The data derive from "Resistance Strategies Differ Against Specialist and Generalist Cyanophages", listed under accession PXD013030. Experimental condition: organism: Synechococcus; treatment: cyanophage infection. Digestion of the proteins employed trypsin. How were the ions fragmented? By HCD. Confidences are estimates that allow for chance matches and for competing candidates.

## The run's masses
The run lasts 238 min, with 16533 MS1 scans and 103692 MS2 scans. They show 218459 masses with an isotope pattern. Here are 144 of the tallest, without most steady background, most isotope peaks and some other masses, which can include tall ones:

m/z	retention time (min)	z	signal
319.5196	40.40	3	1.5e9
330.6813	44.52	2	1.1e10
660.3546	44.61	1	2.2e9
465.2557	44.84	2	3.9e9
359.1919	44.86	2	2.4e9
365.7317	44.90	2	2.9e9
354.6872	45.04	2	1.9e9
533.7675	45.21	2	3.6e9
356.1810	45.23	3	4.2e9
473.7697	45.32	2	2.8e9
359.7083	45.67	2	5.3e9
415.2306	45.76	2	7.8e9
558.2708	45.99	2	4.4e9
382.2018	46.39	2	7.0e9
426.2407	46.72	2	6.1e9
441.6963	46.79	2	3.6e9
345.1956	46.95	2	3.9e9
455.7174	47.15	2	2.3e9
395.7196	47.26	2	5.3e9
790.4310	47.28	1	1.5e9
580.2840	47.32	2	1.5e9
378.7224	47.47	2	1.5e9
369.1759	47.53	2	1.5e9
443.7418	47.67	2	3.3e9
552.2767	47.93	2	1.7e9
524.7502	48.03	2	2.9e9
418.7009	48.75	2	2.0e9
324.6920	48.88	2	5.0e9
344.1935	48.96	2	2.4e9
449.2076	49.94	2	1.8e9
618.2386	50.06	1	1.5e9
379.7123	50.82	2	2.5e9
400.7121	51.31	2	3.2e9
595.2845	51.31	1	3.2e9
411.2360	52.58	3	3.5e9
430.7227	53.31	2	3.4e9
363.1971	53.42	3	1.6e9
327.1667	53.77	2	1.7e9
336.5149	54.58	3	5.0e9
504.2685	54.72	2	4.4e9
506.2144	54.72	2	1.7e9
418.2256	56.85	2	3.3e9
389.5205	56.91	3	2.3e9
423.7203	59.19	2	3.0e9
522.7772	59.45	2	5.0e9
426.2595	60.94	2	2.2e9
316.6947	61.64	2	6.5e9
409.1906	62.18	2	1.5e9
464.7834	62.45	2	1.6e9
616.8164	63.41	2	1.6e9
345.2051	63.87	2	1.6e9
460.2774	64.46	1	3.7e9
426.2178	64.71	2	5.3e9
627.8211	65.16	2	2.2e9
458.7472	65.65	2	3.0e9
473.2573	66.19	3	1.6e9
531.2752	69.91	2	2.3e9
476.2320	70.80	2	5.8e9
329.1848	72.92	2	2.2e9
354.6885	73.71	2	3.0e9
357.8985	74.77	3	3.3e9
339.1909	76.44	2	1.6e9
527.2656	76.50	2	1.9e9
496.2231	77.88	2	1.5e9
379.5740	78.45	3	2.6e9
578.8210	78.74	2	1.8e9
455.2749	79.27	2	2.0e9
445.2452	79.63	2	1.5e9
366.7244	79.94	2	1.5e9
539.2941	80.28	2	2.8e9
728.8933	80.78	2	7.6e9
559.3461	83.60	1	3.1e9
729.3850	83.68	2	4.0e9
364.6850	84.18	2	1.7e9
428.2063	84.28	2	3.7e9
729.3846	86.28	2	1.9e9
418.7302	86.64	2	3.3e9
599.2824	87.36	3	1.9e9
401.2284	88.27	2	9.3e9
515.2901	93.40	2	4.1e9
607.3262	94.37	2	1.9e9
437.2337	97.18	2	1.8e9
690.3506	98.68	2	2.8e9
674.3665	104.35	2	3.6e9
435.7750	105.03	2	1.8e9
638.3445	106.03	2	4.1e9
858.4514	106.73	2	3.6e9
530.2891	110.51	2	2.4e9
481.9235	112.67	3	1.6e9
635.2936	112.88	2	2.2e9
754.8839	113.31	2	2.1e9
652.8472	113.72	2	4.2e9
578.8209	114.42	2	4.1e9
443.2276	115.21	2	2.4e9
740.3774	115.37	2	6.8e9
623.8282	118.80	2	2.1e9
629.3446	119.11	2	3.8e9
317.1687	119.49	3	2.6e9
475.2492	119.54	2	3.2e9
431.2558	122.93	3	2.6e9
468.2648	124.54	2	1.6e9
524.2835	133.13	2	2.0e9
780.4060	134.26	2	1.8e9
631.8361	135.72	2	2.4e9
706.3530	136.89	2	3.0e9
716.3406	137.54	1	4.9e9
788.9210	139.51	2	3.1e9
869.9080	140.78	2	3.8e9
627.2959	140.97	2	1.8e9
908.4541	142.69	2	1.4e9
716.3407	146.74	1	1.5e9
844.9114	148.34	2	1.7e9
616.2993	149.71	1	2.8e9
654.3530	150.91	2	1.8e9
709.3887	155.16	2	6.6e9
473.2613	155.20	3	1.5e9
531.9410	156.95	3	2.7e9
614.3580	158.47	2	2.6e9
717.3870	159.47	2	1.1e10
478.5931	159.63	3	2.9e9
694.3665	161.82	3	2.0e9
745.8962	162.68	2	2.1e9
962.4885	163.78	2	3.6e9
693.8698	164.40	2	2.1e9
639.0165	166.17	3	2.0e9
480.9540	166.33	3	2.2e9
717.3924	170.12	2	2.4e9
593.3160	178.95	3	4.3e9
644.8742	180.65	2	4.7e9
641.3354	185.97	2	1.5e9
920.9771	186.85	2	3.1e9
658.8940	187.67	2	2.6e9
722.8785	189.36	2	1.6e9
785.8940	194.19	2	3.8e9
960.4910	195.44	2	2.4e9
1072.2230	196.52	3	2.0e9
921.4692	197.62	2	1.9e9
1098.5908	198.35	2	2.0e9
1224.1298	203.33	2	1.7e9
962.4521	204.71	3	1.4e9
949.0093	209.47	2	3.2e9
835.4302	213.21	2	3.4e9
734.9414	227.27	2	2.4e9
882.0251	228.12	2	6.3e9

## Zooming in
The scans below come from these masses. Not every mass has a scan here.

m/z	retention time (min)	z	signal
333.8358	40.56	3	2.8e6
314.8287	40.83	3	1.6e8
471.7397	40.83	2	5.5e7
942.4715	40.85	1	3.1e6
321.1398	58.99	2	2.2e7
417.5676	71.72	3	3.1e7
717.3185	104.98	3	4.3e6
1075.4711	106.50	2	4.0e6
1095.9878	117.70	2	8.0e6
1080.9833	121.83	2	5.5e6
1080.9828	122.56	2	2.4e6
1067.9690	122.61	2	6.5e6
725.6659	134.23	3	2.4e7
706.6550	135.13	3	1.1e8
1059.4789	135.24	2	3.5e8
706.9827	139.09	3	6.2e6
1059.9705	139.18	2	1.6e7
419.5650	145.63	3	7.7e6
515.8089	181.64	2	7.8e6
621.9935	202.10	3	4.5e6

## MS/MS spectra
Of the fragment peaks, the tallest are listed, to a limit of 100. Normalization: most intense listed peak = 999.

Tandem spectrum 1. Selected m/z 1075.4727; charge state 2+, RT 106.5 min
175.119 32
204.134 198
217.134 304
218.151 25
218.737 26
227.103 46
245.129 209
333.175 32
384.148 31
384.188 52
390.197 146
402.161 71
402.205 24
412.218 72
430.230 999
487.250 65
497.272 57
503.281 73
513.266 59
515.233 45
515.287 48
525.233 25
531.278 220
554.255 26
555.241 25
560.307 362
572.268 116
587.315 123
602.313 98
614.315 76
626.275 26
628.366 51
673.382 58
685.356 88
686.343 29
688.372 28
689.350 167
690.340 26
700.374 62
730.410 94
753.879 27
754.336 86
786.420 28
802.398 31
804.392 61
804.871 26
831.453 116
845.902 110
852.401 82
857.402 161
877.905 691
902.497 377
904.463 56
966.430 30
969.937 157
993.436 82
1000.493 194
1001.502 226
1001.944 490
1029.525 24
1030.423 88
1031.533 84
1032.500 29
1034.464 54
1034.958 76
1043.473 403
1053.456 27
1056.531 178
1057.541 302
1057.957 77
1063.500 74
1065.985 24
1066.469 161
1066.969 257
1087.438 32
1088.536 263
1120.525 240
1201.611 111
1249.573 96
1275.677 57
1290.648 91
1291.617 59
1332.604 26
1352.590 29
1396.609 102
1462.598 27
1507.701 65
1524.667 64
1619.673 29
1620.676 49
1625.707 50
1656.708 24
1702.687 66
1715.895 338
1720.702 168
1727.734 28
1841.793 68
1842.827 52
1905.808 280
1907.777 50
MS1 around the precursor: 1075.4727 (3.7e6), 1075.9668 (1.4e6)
Hits: no confident match

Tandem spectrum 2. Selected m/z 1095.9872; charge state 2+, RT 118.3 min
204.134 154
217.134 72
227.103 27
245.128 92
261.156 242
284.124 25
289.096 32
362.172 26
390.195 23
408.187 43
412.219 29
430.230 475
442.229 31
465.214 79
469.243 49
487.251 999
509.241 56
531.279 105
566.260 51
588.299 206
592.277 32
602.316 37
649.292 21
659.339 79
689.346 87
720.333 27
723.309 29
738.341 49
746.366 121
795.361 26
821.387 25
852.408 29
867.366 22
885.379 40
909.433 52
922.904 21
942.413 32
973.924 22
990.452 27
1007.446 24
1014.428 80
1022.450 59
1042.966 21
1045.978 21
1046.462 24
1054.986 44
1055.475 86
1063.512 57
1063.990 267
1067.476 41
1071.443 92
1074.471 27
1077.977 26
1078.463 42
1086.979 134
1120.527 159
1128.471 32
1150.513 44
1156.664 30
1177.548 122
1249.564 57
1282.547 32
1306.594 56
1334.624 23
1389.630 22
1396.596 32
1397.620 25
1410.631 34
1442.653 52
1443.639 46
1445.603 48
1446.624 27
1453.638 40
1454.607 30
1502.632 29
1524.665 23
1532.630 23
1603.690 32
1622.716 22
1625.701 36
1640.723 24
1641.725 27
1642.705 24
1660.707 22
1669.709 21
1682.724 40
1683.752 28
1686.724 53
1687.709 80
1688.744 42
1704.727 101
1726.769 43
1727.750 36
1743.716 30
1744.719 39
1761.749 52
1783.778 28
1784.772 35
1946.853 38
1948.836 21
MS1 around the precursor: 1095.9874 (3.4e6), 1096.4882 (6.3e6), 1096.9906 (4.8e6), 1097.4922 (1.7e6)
Hits:
#1 FPYTTQM(+15.99)EGPNYSATPEGK(+57.02) (0.70)
#2 FPYTTQM(+15.99)EGPNYSATPE(+57.02)GK (0.05)
#3 something else (0.25)
Same sequence; the site is what is uncertain.
Labelled peaks (top candidate):
mz,ion
204.13,y1
261.16,y2
390.20,y3
487.25,y4
588.30,y5
659.34,y6
746.37,y7
909.43,y8
1120.53,y10
1177.55,y11
1306.59,y12
1453.64,y13
1682.72,y15
1783.78,y16
1946.85,y17
973.92,y17²⁺
1022.45,y18²⁺
245.13,b2
408.19,b3
509.24,b4
738.34,b6
885.38,b7
1014.43,b8
1071.44,b9
1282.55,b11
1445.60,b12
1532.63,b13
1603.69,b14
1704.73,b15
469.24,y4-H2O
1389.63,y13-CH4SO
990.45,y18-CH4SO²⁺
592.28,b5-H2O
720.33,b6-H2O
821.39,b7-CH4SO
867.37,b7-H2O
1007.45,b9-CH4SO
1640.72,b15-CH4SO
1686.72,b15-H2O
1687.71,b15-NH3
217.13,a2
1063.99,p-CH4SO²⁺
1086.98,p-H2O²⁺
227.10,int(PE)
284.12,int(EGP)
362.17,int(PYT)
1641.73,b15-CH4SO+i
1784.77,y16+i

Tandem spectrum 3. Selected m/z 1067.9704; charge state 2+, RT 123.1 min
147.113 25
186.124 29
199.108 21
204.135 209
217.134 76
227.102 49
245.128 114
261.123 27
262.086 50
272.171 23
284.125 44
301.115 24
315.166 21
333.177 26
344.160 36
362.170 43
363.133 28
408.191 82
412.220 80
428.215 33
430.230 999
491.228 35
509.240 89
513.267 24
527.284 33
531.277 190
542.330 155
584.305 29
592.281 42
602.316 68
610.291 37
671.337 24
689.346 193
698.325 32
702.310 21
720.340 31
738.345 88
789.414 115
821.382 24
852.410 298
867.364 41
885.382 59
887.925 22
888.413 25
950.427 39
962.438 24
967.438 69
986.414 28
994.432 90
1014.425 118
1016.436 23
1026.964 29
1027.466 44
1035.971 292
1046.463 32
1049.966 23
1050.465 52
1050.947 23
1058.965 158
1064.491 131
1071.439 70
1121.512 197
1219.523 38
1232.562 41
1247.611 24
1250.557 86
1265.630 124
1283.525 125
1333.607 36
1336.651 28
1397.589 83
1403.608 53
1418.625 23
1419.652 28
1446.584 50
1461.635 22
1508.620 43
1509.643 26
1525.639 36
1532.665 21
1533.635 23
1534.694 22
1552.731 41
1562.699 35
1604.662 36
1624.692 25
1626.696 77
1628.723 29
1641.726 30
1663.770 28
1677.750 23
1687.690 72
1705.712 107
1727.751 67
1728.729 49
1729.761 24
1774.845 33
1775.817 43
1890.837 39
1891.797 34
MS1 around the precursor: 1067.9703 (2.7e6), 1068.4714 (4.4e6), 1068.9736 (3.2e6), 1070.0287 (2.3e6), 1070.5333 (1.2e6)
Hits:
#1 FPYTTQM(+15.99)EGPN(+0.98)YSATPEGK (0.99)
Labelled peaks:
mz,ion
147.11,y1
204.14,y2
333.18,y3
430.23,y4
531.28,y5
602.32,y6
689.35,y7
852.41,y8
967.44,y9
1064.49,y10
1121.51,y11
1250.56,y12
1397.59,y13
1525.64,y14
1626.70,y15
1727.75,y16
994.43,y18²⁺
245.13,b2
408.19,b3
509.24,b4
610.29,b5
738.35,b6
885.38,b7
1014.43,b8
1071.44,b9
1283.53,b11
1446.58,b12
1604.66,b14
1705.71,b15
186.12,y2-H2O
315.17,y3-H2O
412.22,y4-H2O
513.27,y5-H2O
584.31,y6-H2O
671.34,y7-H2O
1508.62,y14-NH3
1562.70,y15-CH4SO
962.44,y18-CH4SO²⁺
491.23,b4-H2O
592.28,b5-H2O
720.34,b6-H2O
821.38,b7-CH4SO
867.36,b7-H2O
950.43,b8-CH4SO
1219.52,b11-CH4SO
1687.69,b15-H2O
217.13,a2
1035.97,p-CH4SO²⁺
1058.97,p-H2O²⁺
199.11,int(TP)
227.10,int(PE)
261.12,int(PY)
284.13,int(EGP)
344.16,int(PYT-H2O)
362.17,int(PYT)

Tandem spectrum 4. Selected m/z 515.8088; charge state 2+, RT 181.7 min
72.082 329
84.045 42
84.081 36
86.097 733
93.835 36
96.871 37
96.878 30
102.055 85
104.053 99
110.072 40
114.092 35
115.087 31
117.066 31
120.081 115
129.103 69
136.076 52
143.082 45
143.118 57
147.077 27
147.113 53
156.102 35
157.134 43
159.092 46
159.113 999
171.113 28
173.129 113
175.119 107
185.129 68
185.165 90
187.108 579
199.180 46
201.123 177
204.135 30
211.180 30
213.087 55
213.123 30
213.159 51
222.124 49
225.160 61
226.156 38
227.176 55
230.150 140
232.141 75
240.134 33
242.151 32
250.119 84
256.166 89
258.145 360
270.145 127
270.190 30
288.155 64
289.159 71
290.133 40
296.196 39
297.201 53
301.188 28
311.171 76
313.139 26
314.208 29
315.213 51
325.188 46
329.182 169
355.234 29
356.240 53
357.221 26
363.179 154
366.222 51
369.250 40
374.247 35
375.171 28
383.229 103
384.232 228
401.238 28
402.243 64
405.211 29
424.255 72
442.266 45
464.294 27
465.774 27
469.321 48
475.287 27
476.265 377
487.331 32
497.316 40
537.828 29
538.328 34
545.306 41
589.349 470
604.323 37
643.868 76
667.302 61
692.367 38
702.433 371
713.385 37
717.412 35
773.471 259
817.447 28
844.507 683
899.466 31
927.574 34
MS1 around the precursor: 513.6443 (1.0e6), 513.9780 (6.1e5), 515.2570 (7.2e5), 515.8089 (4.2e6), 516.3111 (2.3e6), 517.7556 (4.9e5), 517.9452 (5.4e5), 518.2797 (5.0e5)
Hits:
#1 SVAALLLMGR (0.99)
Labelled peaks:
mz,ion
175.12,y1
232.14,y2
363.18,y3
476.27,y4
589.35,y5
702.43,y6
773.47,y7
844.51,y8
187.11,b2
258.15,b3
329.18,b4
442.27,b5
240.13,b3-H2O
311.17,b4-H2O
424.26,b5-H2O
159.11,a2
230.15,a3
301.19,a4
115.09,int(AA-CO)
143.08,int(AA)
143.12,int(VA-CO)
157.13,int(AL-CO)
171.11,int(VA)
185.13,int(AL)
199.18,int(LL-CO)
227.18,int(LL)
242.15,int(VAA)
256.17,int(AAL)
355.23,int(VAAL)
369.25,int(AALL)
72.08,Imm-V
86.10,Imm-L/I
104.05,Imm-M

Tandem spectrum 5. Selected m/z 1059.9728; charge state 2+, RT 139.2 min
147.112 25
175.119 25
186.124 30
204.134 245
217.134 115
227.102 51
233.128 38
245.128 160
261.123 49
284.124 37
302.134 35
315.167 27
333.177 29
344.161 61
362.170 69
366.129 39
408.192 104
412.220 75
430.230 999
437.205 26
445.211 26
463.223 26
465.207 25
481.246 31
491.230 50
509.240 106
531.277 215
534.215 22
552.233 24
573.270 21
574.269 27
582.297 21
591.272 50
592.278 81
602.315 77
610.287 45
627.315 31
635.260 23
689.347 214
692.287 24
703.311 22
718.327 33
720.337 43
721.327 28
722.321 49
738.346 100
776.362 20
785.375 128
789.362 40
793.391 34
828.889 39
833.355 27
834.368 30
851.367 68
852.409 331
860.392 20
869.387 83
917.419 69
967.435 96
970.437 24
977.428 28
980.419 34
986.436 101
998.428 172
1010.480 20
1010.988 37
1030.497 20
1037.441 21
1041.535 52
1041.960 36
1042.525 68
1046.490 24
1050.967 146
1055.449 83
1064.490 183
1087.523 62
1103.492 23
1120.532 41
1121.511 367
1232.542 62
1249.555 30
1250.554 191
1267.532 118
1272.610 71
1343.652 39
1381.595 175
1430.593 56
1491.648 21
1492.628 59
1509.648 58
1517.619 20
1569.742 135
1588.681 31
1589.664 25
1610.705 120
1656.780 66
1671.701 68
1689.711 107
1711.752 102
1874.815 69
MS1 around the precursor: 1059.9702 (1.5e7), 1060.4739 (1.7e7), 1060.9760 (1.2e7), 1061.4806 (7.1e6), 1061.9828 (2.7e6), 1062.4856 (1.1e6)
Relative to scan 3, the neutral mass is about 16.00 Da lighter. The peaks in common include scan 3's y5, y6, y7, y8, y9, y10, y11 and y12. Moved by the same mass: scan 3's b7 to 869.39, b8 to 998.43, b9 to 1055.45, b11 to 1267.53, b12 to 1430.59.
Hits:
#1 FPYTTQMEGPN(+0.98)YSATPEGK (0.99)
Labelled peaks:
mz,ion
147.11,y1
204.13,y2
333.18,y3
430.23,y4
531.28,y5
602.32,y6
689.35,y7
852.41,y8
967.44,y9
1064.49,y10
1121.51,y11
1250.55,y12
1381.60,y13
1509.65,y14
1610.71,y15
1711.75,y16
1874.82,y17
986.44,y18²⁺
245.13,b2
408.19,b3
509.24,b4
610.29,b5
738.35,b6
869.39,b7
998.43,b8
1055.45,b9
1267.53,b11
1430.59,b12
1517.62,b13
1689.71,b15
186.12,y2-H2O
315.17,y3-H2O
412.22,y4-H2O
1103.49,y11-H2O
1232.54,y12-H2O
1491.65,y14-H2O
1492.63,y14-NH3
977.43,y18-H2O²⁺
491.23,b4-H2O
592.28,b5-H2O
720.34,b6-H2O
721.33,b6-NH3
980.42,b8-H2O
1037.44,b9-H2O
1671.70,b15-H2O
217.13,a2
481.25,a4
582.30,a5
970.44,a8
1050.97,p-H2O²⁺
227.10,int(PE)
233.13,int(PY-CO)
261.12,int(PY)
284.12,int(EGP)
344.16,int(PYT-H2O)
362.17,int(PYT)
366.13,int(N(+0.98)YS)
722.32,int(PYTTQM)

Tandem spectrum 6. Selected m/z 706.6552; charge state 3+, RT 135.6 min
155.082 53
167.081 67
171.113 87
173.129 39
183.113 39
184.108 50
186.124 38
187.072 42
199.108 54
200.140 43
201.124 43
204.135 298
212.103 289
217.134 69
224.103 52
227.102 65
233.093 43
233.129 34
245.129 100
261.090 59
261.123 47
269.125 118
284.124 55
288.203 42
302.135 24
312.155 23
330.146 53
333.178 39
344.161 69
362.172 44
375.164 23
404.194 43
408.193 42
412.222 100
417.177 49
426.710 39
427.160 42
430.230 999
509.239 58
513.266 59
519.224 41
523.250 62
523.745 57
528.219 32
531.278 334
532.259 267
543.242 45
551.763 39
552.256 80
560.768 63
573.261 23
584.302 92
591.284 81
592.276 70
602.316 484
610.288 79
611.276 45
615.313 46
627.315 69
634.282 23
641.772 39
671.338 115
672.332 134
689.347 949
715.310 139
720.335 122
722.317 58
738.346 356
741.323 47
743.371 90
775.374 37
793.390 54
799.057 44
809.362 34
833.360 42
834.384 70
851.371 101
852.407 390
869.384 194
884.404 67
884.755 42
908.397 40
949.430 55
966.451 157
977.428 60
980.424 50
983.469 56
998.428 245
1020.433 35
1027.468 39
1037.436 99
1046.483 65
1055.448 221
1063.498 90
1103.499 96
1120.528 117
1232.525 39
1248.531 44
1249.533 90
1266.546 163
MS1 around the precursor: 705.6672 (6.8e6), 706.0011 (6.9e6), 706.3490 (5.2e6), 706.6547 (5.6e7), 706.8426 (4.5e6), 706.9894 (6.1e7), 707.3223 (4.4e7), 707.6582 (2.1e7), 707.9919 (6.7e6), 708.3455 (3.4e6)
Against scan 5, this peptide measures about 0.99 Da lighter. Recurring here: scan 5's b9, y2, y3, y4, y5, y6, y7 and y8. Shifted by that mass: scan 5's b11 to 1266.55, y9 to 966.45, y10 to 1063.50, y11 to 1120.53.
Hits:
#1 FPYTTQMEGPNYSATPEGK (0.98)
Labelled peaks:
mz,ion
204.14,y2
333.18,y3
430.23,y4
531.28,y5
602.32,y6
689.35,y7
852.41,y8
426.71,y8²⁺
966.45,y9
1063.50,y10
532.26,y10²⁺
1120.53,y11
560.77,y11²⁺
245.13,b2
408.19,b3
509.24,b4
610.29,b5
738.35,b6
869.38,b7
998.43,b8
1055.45,b9
1266.55,b11
186.12,y2-H2O
412.22,y4-H2O
513.27,y5-H2O
584.30,y6-H2O
671.34,y7-H2O
949.43,y9-NH3
1046.48,y10-NH3
523.25,y10-H2O²⁺
523.75,y10-NH3²⁺
1103.50,y11-NH3
551.76,y11-H2O²⁺
552.26,y11-NH3²⁺
977.43,y18-NH3²⁺
592.28,b5-H2O
720.34,b6-H2O
851.37,b7-H2O
980.42,b8-H2O
1037.44,b9-H2O
1248.53,b11-H2O
1249.53,b11-NH3
217.13,a2
155.08,int(GP)
171.11,int(TP-CO)
184.11,int(PN-CO)
187.07,int(EG)
199.11,int(TP)
212.10,int(PN)
227.10,int(PE)
233.09,int(ME-CO)
233.13,int(PY-CO)
261.09,int(ME)
261.12,int(PY)
269.13,int(GPN)
284.12,int(EGP)
344.16,int(PYT-H2O)
362.17,int(PYT)
375.16,int(PNY)
634.28,int(PNYSAT)
722.32,int(PYTTQM)

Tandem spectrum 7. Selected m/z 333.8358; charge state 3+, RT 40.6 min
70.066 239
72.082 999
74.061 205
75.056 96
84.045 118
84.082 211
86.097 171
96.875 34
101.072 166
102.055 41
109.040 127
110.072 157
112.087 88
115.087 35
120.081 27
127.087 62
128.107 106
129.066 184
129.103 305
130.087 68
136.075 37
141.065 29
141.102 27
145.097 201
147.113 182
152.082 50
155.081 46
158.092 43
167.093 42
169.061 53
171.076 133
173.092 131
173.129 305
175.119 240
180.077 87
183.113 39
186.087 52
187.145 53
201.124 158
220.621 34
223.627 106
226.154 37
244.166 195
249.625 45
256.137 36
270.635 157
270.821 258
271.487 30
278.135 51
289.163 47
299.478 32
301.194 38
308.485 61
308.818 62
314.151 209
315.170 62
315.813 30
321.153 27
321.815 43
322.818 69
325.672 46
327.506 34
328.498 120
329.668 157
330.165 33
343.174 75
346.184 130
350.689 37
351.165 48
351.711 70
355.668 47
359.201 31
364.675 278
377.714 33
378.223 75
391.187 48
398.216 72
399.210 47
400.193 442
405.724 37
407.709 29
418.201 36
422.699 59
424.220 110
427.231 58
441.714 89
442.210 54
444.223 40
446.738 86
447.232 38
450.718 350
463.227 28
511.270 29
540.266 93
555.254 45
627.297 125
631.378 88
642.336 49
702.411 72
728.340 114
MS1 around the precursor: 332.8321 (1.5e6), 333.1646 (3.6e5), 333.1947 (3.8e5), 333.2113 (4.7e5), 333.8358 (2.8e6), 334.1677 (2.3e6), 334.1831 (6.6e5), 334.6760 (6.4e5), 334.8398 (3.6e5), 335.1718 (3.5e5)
Hits:
#1 VTATSH(+57.02)GNR (0.90)
Labelled peaks:
mz,ion
175.12,y1
289.16,y2
346.18,y3
540.27,y4
270.64,y4²⁺
627.30,y5
314.15,y5²⁺
728.34,y6
364.68,y6²⁺
400.19,y7²⁺
450.72,y8²⁺
201.12,b2
158.09,y1-NH3
355.67,y6-H2O²⁺
391.19,y7-H2O²⁺
441.71,y8-H2O²⁺
183.11,b2-H2O
173.13,a2
244.17,a3
145.10,int(TA-CO)
155.08,int(TA-H2O)
173.09,int(TA)
72.08,Imm-V
74.06,Imm-T
110.07,Imm-H
112.09,Imm-R-NH3

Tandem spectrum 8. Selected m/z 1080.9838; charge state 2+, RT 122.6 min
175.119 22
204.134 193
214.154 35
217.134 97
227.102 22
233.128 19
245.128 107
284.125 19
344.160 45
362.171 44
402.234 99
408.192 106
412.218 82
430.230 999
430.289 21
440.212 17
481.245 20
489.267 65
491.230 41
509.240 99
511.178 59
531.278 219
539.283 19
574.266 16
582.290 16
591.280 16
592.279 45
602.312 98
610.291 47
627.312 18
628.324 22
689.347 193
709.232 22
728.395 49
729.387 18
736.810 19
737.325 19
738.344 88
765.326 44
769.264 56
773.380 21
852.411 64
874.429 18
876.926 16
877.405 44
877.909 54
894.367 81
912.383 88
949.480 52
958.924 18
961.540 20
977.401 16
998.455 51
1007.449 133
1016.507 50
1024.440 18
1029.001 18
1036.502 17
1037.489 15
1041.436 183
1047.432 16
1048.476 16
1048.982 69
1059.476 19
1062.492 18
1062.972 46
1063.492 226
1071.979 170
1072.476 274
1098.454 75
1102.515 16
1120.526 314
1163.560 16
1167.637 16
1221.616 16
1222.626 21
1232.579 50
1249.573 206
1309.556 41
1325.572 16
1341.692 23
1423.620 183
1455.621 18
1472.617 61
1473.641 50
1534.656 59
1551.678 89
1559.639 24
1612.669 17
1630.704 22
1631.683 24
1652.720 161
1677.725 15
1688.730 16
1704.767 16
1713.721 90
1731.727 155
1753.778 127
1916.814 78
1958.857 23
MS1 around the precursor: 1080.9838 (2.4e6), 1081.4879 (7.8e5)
Hits: no peptide assigned

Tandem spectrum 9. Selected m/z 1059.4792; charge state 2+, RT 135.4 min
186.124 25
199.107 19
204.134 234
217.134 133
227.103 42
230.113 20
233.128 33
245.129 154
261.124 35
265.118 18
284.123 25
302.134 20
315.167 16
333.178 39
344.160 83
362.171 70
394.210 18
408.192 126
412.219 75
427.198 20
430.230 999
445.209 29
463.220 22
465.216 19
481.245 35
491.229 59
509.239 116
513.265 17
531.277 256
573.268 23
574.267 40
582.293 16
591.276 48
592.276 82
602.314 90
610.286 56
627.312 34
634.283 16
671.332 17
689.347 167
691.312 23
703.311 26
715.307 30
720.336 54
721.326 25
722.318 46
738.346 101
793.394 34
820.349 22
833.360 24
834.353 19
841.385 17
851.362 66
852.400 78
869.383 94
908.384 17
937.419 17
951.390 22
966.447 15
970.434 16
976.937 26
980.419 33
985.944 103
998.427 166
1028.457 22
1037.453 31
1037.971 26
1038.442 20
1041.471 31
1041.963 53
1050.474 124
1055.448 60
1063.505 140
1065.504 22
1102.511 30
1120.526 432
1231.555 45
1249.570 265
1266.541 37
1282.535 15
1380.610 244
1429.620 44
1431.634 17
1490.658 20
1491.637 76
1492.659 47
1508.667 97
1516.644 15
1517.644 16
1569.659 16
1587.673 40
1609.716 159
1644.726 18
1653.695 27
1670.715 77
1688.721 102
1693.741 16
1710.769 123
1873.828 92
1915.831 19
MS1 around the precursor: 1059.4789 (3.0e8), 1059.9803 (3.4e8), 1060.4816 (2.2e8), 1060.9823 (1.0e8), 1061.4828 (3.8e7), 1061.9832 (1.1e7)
Same neutral mass as scan 6, in a different charge state and at about the same time. The peaks in common include scan 6's y3, y4, y5, y6, y7, y9, y10 and y11.
Hits:
#1 FPYTTQMEGPNYSATPEGK (0.99)
Labelled peaks:
mz,ion
204.13,y2
333.18,y3
430.23,y4
531.28,y5
602.31,y6
689.35,y7
966.45,y9
1063.51,y10
1120.53,y11
1249.57,y12
1380.61,y13
1508.67,y14
1609.72,y15
1710.77,y16
1873.83,y17
937.42,y17²⁺
985.94,y18²⁺
245.13,b2
408.19,b3
509.24,b4
610.29,b5
738.35,b6
869.38,b7
998.43,b8
1055.45,b9
1266.54,b11
1429.62,b12
1516.64,b13
1587.67,b14
1688.72,b15
186.12,y2-H2O
315.17,y3-H2O
412.22,y4-H2O
513.27,y5-H2O
671.33,y7-H2O
1102.51,y11-H2O
1231.56,y12-H2O
1490.66,y14-H2O
1491.64,y14-NH3
1693.74,y16-NH3
976.94,y18-H2O²⁺
491.23,b4-H2O
592.28,b5-H2O
720.34,b6-H2O
721.33,b6-NH3
980.42,b8-H2O
1569.66,b14-H2O
1670.72,b15-H2O
217.13,a2
481.25,a4
582.29,a5
970.43,a8
1050.47,p-H2O²⁺
199.11,int(TP)
227.10,int(PE)
230.11,int(TQ)
233.13,int(PY-CO)
261.12,int(PY)
265.12,int(YT)
284.12,int(EGP)
344.16,int(PYT-H2O)
362.17,int(PYT)
463.22,int(PYTT)
591.28,int(PYTTQ)
634.28,int(PNYSAT)
722.32,int(PYTTQM)
1517.64,b13+i

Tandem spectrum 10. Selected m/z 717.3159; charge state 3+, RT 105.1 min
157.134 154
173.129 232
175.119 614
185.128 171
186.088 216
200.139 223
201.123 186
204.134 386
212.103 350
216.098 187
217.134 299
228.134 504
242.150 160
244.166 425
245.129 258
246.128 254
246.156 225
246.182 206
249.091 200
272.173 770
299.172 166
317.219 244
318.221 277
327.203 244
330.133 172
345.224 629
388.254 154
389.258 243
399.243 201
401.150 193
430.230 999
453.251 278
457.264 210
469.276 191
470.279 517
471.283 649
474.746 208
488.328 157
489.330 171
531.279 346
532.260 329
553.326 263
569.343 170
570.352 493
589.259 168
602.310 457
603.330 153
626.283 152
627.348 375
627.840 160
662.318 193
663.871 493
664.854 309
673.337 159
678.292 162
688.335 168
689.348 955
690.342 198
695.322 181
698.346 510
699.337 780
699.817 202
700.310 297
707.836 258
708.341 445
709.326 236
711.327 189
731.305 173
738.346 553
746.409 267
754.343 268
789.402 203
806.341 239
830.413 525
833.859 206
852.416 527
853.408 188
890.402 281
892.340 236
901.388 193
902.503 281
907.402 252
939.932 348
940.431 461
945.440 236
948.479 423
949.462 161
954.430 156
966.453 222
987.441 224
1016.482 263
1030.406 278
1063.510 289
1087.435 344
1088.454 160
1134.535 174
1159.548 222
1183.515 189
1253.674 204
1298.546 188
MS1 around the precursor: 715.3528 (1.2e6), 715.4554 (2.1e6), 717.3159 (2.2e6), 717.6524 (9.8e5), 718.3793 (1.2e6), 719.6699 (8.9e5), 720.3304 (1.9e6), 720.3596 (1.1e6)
Against scan 9, the neutral mass is about 31.98 Da heavier. Shared peaks include that scan's b6, y2, y4, y5, y6, y7, y9 and y10. Moved by the same mass: scan 9's b8 to 1030.41, b9 to 1087.44, b11 to 1298.55.
Hits:
#1 FPYTTQM(+31.99)EGPNYSATPEGK (0.85)
#2 something else (0.15)
Labelled peaks:
mz,ion
204.13,y2
430.23,y4
531.28,y5
602.31,y6
689.35,y7
852.42,y8
966.45,y9
1063.51,y10
532.26,y10²⁺
245.13,b2
738.35,b6
901.39,b7
1030.41,b8
1087.44,b9
1298.55,b11
217.13,a2
711.33,p-H2O³⁺

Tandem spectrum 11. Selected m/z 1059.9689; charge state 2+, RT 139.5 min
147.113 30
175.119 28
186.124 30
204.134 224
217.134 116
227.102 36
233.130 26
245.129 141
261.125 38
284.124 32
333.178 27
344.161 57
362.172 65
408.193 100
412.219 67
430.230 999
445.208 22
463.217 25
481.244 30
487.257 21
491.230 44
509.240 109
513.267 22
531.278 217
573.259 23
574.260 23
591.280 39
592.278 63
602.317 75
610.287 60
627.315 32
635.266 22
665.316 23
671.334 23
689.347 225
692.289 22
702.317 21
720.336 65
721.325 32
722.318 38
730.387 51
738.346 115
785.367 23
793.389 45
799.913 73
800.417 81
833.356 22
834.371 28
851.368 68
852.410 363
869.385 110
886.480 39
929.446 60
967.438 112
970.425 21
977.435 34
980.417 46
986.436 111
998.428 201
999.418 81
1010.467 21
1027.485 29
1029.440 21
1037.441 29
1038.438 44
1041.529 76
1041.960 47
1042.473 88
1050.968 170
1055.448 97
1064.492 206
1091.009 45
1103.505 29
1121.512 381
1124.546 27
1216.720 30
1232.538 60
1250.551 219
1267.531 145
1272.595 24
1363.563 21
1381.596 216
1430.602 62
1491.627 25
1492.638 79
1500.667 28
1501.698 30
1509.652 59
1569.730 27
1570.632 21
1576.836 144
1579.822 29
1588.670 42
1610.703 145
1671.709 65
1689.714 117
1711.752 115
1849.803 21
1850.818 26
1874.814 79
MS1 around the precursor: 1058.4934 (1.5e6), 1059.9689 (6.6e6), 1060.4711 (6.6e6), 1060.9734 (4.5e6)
The same precursor as scan 5 and at about the same time. Shared peaks include that scan's y11, y12, y13, y14, y15, y16, y17 and y18²⁺.
Hits:
#1 FPYTTQMEGPN(+0.98)YSATPEGK (0.99)
Labelled peaks:
mz,ion
147.11,y1
204.13,y2
333.18,y3
430.23,y4
531.28,y5
602.32,y6
689.35,y7
852.41,y8
967.44,y9
1064.49,y10
1121.51,y11
1250.55,y12
1381.60,y13
1509.65,y14
1610.70,y15
1711.75,y16
1874.81,y17
986.44,y18²⁺
245.13,b2
408.19,b3
509.24,b4
610.29,b5
738.35,b6
869.39,b7
998.43,b8
1055.45,b9
1267.53,b11
1430.60,b12
1588.67,b14
1689.71,b15
186.12,y2-H2O
412.22,y4-H2O
513.27,y5-H2O
671.33,y7-H2O
1103.51,y11-H2O
1232.54,y12-H2O
1492.64,y14-NH3
977.44,y18-H2O²⁺
491.23,b4-H2O
592.28,b5-H2O
720.34,b6-H2O
721.33,b6-NH3
980.42,b8-H2O
1037.44,b9-H2O
1671.71,b15-H2O
217.13,a2
481.24,a4
1050.97,p-H2O²⁺
227.10,int(PE)
233.13,int(PY-CO)
261.13,int(PY)
284.12,int(EGP)
344.16,int(PYT-H2O)
362.17,int(PYT)
463.22,int(PYTT)
591.28,int(PYTTQ)
635.27,int(PN(+0.98)YSAT)
722.32,int(PYTTQM)

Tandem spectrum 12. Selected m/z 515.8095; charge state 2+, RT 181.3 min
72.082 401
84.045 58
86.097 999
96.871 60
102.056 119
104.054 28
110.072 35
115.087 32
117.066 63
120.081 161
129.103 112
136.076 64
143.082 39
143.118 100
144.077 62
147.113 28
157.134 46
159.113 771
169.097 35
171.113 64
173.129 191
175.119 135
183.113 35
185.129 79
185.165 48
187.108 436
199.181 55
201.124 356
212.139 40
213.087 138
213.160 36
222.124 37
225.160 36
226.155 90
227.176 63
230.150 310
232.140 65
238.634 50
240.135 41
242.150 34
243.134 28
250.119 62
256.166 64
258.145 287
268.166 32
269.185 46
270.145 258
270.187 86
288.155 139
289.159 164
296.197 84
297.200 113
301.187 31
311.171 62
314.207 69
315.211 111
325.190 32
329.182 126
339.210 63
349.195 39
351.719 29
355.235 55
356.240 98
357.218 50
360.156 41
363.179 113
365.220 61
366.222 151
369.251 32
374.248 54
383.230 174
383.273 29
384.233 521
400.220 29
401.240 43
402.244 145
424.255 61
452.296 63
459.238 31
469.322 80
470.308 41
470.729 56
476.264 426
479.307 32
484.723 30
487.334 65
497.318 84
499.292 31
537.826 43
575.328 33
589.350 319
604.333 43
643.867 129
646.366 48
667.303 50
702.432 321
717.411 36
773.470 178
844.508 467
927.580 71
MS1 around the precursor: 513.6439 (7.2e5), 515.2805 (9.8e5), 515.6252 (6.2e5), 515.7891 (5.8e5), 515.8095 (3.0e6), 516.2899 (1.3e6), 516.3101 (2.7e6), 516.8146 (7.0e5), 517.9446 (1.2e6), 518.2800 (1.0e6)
Same precursor as scan 4 and at about the same time. Recurring here: scan 4's y1, y2, y3, y4, y5, y6, y7 and y8.
Hits:
#1 SVAALLLMGR (0.99)
Labelled peaks:
mz,ion
175.12,y1
232.14,y2
363.18,y3
476.26,y4
589.35,y5
702.43,y6
351.72,y6²⁺
773.47,y7
844.51,y8
187.11,b2
258.15,b3
329.18,b4
459.24,y4-NH3
169.10,b2-H2O
240.14,b3-H2O
311.17,b4-H2O
424.26,b5-H2O
159.11,a2
230.15,a3
301.19,a4
115.09,int(AA-CO)
143.08,int(AA)
143.12,int(VA-CO)
157.13,int(AL-CO)
171.11,int(VA)
185.13,int(AL)
199.18,int(LL-CO)
227.18,int(LL)
242.15,int(VAA)
256.17,int(AAL)
355.24,int(VAAL)
369.25,int(AALL)
72.08,Imm-V
86.10,Imm-L/I
104.05,Imm-M

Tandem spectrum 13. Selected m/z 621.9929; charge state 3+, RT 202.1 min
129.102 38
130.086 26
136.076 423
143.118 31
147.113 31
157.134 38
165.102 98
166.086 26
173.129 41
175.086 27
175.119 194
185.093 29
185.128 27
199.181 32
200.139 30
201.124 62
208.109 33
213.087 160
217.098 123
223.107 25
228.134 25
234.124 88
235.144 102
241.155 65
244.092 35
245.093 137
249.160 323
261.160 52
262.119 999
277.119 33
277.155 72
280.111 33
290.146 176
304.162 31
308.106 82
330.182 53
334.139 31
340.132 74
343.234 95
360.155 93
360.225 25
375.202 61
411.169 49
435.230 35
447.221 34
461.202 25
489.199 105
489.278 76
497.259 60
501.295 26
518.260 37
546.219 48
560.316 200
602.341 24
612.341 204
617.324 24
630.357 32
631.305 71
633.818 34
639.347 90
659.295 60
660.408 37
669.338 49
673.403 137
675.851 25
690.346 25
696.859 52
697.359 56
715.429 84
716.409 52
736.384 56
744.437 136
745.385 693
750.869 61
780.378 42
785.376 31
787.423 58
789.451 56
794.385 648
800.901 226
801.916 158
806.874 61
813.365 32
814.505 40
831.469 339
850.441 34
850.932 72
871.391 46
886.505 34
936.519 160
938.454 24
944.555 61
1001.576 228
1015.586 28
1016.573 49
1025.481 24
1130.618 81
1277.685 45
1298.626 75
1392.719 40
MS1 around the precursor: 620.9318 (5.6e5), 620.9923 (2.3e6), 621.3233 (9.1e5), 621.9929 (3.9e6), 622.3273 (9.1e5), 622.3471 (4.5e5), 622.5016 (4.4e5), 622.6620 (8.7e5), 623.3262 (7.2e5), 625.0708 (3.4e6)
Hits:
#1 FNIPDFEGLSALAK(+57.02)ER (0.90)
Labelled peaks:
mz,ion
175.12,y1
304.16,y2
489.28,y3
560.32,y4
673.40,y5
744.44,y6
831.47,y7
944.56,y8
1001.58,y9
501.30,y9²⁺
1130.62,y10
1277.69,y11
639.35,y11²⁺
1392.72,y12
696.86,y12²⁺
745.39,y13²⁺
497.26,y13³⁺
262.12,b2
375.20,b3
736.38,y13-H2O²⁺
850.44,y15-NH3²⁺
245.09,b2-NH3
234.12,a2
157.13,int(AL-CO)
173.13,int(LS-CO)
185.09,int(PD-CO)
185.13,int(AL)
200.14,int(NI-CO)
201.12,int(LS)
213.09,int(PD)
228.13,int(NI)
277.12,int(FE)
334.14,int(FEG)
360.16,int(PDF)
447.22,int(FEGL)
489.20,int(PDFE)
546.22,int(PDFEG)
697.36,y12²⁺+i

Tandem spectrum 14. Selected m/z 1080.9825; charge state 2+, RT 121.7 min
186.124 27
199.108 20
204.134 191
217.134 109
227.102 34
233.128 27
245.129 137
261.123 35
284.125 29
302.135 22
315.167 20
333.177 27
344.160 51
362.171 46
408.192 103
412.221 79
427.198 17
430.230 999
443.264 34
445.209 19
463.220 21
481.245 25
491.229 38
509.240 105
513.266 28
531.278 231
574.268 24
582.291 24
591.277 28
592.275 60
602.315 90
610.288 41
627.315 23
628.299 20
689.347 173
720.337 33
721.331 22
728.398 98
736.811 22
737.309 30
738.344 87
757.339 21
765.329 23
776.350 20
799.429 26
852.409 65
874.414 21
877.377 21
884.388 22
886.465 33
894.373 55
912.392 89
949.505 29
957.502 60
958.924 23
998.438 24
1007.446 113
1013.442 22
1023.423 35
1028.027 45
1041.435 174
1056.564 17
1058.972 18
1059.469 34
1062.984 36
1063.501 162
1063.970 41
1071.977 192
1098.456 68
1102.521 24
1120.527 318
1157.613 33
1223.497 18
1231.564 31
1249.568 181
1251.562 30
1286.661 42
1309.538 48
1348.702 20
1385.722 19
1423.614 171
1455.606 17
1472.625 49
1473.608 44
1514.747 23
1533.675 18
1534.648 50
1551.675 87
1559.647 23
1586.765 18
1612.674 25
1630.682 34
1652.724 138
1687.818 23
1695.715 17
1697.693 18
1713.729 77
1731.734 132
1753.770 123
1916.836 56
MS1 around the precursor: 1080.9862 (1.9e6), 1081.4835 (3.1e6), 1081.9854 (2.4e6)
Hits: unidentified

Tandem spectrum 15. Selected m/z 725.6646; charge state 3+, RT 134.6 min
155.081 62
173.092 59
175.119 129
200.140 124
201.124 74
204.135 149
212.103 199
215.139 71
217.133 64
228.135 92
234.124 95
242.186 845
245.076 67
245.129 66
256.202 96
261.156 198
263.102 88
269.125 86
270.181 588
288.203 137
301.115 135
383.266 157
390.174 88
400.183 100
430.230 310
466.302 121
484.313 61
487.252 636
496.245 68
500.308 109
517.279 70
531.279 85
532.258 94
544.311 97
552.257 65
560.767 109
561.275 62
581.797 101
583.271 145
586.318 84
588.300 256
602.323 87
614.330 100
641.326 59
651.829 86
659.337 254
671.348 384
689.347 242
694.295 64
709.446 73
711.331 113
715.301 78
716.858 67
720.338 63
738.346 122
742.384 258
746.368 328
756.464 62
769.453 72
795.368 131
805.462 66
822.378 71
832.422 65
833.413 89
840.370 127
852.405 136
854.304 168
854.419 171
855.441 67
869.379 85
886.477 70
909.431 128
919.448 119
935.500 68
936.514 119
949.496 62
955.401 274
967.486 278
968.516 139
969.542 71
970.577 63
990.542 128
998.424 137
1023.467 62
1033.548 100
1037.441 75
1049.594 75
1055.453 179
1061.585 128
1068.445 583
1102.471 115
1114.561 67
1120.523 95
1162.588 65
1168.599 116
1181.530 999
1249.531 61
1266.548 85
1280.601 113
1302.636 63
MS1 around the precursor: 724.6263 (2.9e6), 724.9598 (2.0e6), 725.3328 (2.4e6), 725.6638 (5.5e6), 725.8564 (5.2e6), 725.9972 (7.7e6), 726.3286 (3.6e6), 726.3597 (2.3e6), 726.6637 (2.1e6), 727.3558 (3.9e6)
Compared with scan 9, the neutral mass is about 57.03 Da heavier. The peaks in common include scan 9's b2, b6, b7, b8, b9 and b11. Shifted by that mass: scan 9's y2 to 261.16, y4 to 487.25, y5 to 588.30, y6 to 659.34, y7 to 746.37.
Hits:
#1 FPYTTQMEGPNYSATPEGK(+57.02) (0.70)
#2 something else (0.30)
Labelled peaks:
mz,ion
204.14,y1
261.16,y2
487.25,y4
588.30,y5
659.34,y6
746.37,y7
909.43,y8
1023.47,y9
1120.52,y10
560.77,y10²⁺
245.13,b2
738.35,b6
869.38,b7
998.42,b8
1055.45,b9
1266.55,b11
641.33,y6-H2O
552.26,y10-NH3²⁺
720.34,b6-H2O
1037.44,b9-H2O
1249.53,b11-NH3
217.13,a2
269.13,int(GPN)

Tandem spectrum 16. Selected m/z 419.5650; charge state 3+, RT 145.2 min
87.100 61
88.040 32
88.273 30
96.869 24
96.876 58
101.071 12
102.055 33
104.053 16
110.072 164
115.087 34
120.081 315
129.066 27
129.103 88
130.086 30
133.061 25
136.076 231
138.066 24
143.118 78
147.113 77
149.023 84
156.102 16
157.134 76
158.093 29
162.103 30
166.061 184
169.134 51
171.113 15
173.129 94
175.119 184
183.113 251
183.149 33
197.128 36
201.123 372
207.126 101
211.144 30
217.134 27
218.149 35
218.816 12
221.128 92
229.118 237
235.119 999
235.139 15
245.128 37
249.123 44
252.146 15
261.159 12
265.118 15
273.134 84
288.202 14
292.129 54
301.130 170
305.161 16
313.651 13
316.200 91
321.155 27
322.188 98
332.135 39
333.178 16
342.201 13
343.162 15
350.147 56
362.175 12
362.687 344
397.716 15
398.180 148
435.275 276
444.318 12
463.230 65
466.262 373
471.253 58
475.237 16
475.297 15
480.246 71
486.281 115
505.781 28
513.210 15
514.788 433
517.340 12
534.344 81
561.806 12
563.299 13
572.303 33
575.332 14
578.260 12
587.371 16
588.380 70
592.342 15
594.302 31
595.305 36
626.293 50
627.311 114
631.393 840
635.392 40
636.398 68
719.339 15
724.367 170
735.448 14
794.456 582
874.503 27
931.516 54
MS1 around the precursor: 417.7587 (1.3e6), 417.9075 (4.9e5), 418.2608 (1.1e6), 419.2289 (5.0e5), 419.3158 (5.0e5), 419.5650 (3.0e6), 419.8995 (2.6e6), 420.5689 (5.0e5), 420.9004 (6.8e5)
Hits:
#1 LDPHYPVLFR (0.99)
Labelled peaks:
mz,ion
175.12,y1
322.19,y2
435.28,y3
534.34,y4
631.39,y5
316.20,y5²⁺
794.46,y6
931.52,y7
466.26,y7²⁺
514.79,y8²⁺
572.30,y9²⁺
229.12,b2
463.23,b4
626.29,b5
313.65,b5²⁺
362.18,b6²⁺
158.09,y1-NH3
305.16,y2-NH3
563.30,y9-H2O²⁺
201.12,a2
169.13,int(PV-CO)
197.13,int(PV)
207.13,int(PH-CO)
235.12,int(PH)
261.16,int(LF)
273.13,int(HY-CO)
301.13,int(HY)
350.15,int(DPH)
398.18,int(PHY)
513.21,int(DPHY)
594.30,int(PHYPV)
88.04,Imm-D
110.07,Imm-H
120.08,Imm-F
136.08,Imm-Y

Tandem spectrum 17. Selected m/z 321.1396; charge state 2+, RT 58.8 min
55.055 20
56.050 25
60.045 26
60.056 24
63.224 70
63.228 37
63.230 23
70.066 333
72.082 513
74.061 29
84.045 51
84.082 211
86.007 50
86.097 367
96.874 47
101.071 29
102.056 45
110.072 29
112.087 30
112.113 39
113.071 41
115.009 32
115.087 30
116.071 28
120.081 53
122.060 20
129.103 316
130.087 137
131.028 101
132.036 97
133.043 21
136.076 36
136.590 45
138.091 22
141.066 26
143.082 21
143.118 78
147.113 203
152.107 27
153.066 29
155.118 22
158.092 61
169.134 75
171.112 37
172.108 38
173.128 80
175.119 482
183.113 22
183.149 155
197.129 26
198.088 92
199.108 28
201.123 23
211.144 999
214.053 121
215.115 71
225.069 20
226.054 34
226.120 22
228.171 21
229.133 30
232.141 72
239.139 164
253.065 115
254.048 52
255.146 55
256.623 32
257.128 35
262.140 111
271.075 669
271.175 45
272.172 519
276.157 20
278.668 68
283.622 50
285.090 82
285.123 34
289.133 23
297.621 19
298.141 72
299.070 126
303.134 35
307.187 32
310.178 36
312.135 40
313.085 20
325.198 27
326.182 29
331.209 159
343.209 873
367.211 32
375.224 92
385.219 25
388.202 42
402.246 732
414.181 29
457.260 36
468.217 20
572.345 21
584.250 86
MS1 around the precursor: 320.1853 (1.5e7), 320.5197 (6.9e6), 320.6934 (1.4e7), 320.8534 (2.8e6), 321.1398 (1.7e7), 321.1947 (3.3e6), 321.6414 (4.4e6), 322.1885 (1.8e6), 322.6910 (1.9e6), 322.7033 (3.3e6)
Hits: no confident match

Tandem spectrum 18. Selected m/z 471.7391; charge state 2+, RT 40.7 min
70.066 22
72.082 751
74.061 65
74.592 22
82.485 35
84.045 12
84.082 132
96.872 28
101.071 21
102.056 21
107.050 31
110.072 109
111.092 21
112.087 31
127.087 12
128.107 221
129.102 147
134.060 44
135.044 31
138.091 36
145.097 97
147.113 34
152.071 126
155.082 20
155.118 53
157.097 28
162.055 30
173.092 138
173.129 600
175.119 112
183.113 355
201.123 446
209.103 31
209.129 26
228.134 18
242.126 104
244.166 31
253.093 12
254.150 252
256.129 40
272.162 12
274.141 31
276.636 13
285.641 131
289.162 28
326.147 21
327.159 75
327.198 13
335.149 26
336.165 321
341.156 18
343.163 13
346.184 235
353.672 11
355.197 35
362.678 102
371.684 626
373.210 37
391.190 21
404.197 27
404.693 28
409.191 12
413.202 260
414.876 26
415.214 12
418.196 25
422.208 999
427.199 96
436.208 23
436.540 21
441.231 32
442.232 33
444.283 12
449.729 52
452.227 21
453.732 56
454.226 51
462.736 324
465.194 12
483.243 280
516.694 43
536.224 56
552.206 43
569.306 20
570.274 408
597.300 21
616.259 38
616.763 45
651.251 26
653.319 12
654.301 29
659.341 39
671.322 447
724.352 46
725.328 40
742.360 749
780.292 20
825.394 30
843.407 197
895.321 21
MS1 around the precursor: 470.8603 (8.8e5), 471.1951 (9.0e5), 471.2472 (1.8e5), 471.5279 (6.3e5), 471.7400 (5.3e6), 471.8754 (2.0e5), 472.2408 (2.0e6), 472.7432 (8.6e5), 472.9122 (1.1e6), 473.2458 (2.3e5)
Compared with scan 7, the neutral mass is about 57.02 Da lighter. The peaks in common include that scan's b2, y1, y2 and y3. Shifted by that mass, divided by the ion's charge: that scan's y4 to 483.24, y4²⁺ to 242.13, y5 to 570.27, y5²⁺ to 285.64, y6 to 671.32.
Hits:
#1 VTATSHGNR (0.90)
Labelled peaks:
mz,ion
175.12,y1
289.16,y2
346.18,y3
483.24,y4
242.13,y4²⁺
570.27,y5
285.64,y5²⁺
671.32,y6
336.17,y6²⁺
742.36,y7
371.68,y7²⁺
843.41,y8
422.21,y8²⁺
201.12,b2
272.16,b3
373.21,b4
597.30,b6
276.64,y5-H2O²⁺
654.30,y6-NH3
327.16,y6-H2O²⁺
724.35,y7-H2O
725.33,y7-NH3
362.68,y7-H2O²⁺
825.39,y8-H2O
413.20,y8-H2O²⁺
183.11,b2-H2O
254.15,b3-H2O
355.20,b4-H2O
442.23,b5-H2O
173.13,a2
244.17,a3
569.31,a6
462.74,p-H2O²⁺
145.10,int(TA-CO)
155.08,int(TA-H2O)
173.09,int(TA)
256.13,int(TAT-H2O)
274.14,int(TAT)
326.15,int(TSH)
72.08,Imm-V
74.06,Imm-T
110.07,Imm-H
112.09,Imm-R-NH3

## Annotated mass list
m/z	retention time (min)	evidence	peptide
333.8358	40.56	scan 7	VTATSH(+57.02)GNR
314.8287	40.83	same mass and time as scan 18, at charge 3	VTATSHGNR
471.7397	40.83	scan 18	VTATSHGNR
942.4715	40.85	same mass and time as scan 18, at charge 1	VTATSHGNR
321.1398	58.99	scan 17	no label
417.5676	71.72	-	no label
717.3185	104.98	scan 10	FPYTTQM(+31.99)EGPNYSATPEGK
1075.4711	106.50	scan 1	no label
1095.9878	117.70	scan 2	FPYTTQM(+15.99)EGPNYSATPEGK(+57.02) (uncertain)
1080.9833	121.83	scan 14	no label
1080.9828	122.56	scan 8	no label
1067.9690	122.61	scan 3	FPYTTQM(+15.99)EGPN(+0.98)YSATPEGK
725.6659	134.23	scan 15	FPYTTQMEGPNYSATPEGK(+57.02) (uncertain)
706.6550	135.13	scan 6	FPYTTQMEGPNYSATPEGK
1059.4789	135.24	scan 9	FPYTTQMEGPNYSATPEGK
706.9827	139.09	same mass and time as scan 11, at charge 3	FPYTTQMEGPN(+0.98)YSATPEGK
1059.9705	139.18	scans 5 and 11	FPYTTQMEGPN(+0.98)YSATPEGK
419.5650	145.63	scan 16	LDPHYPVLFR
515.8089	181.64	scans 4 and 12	SVAALLLMGR
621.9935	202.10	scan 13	FNIPDFEGLSALAK(+57.02)ER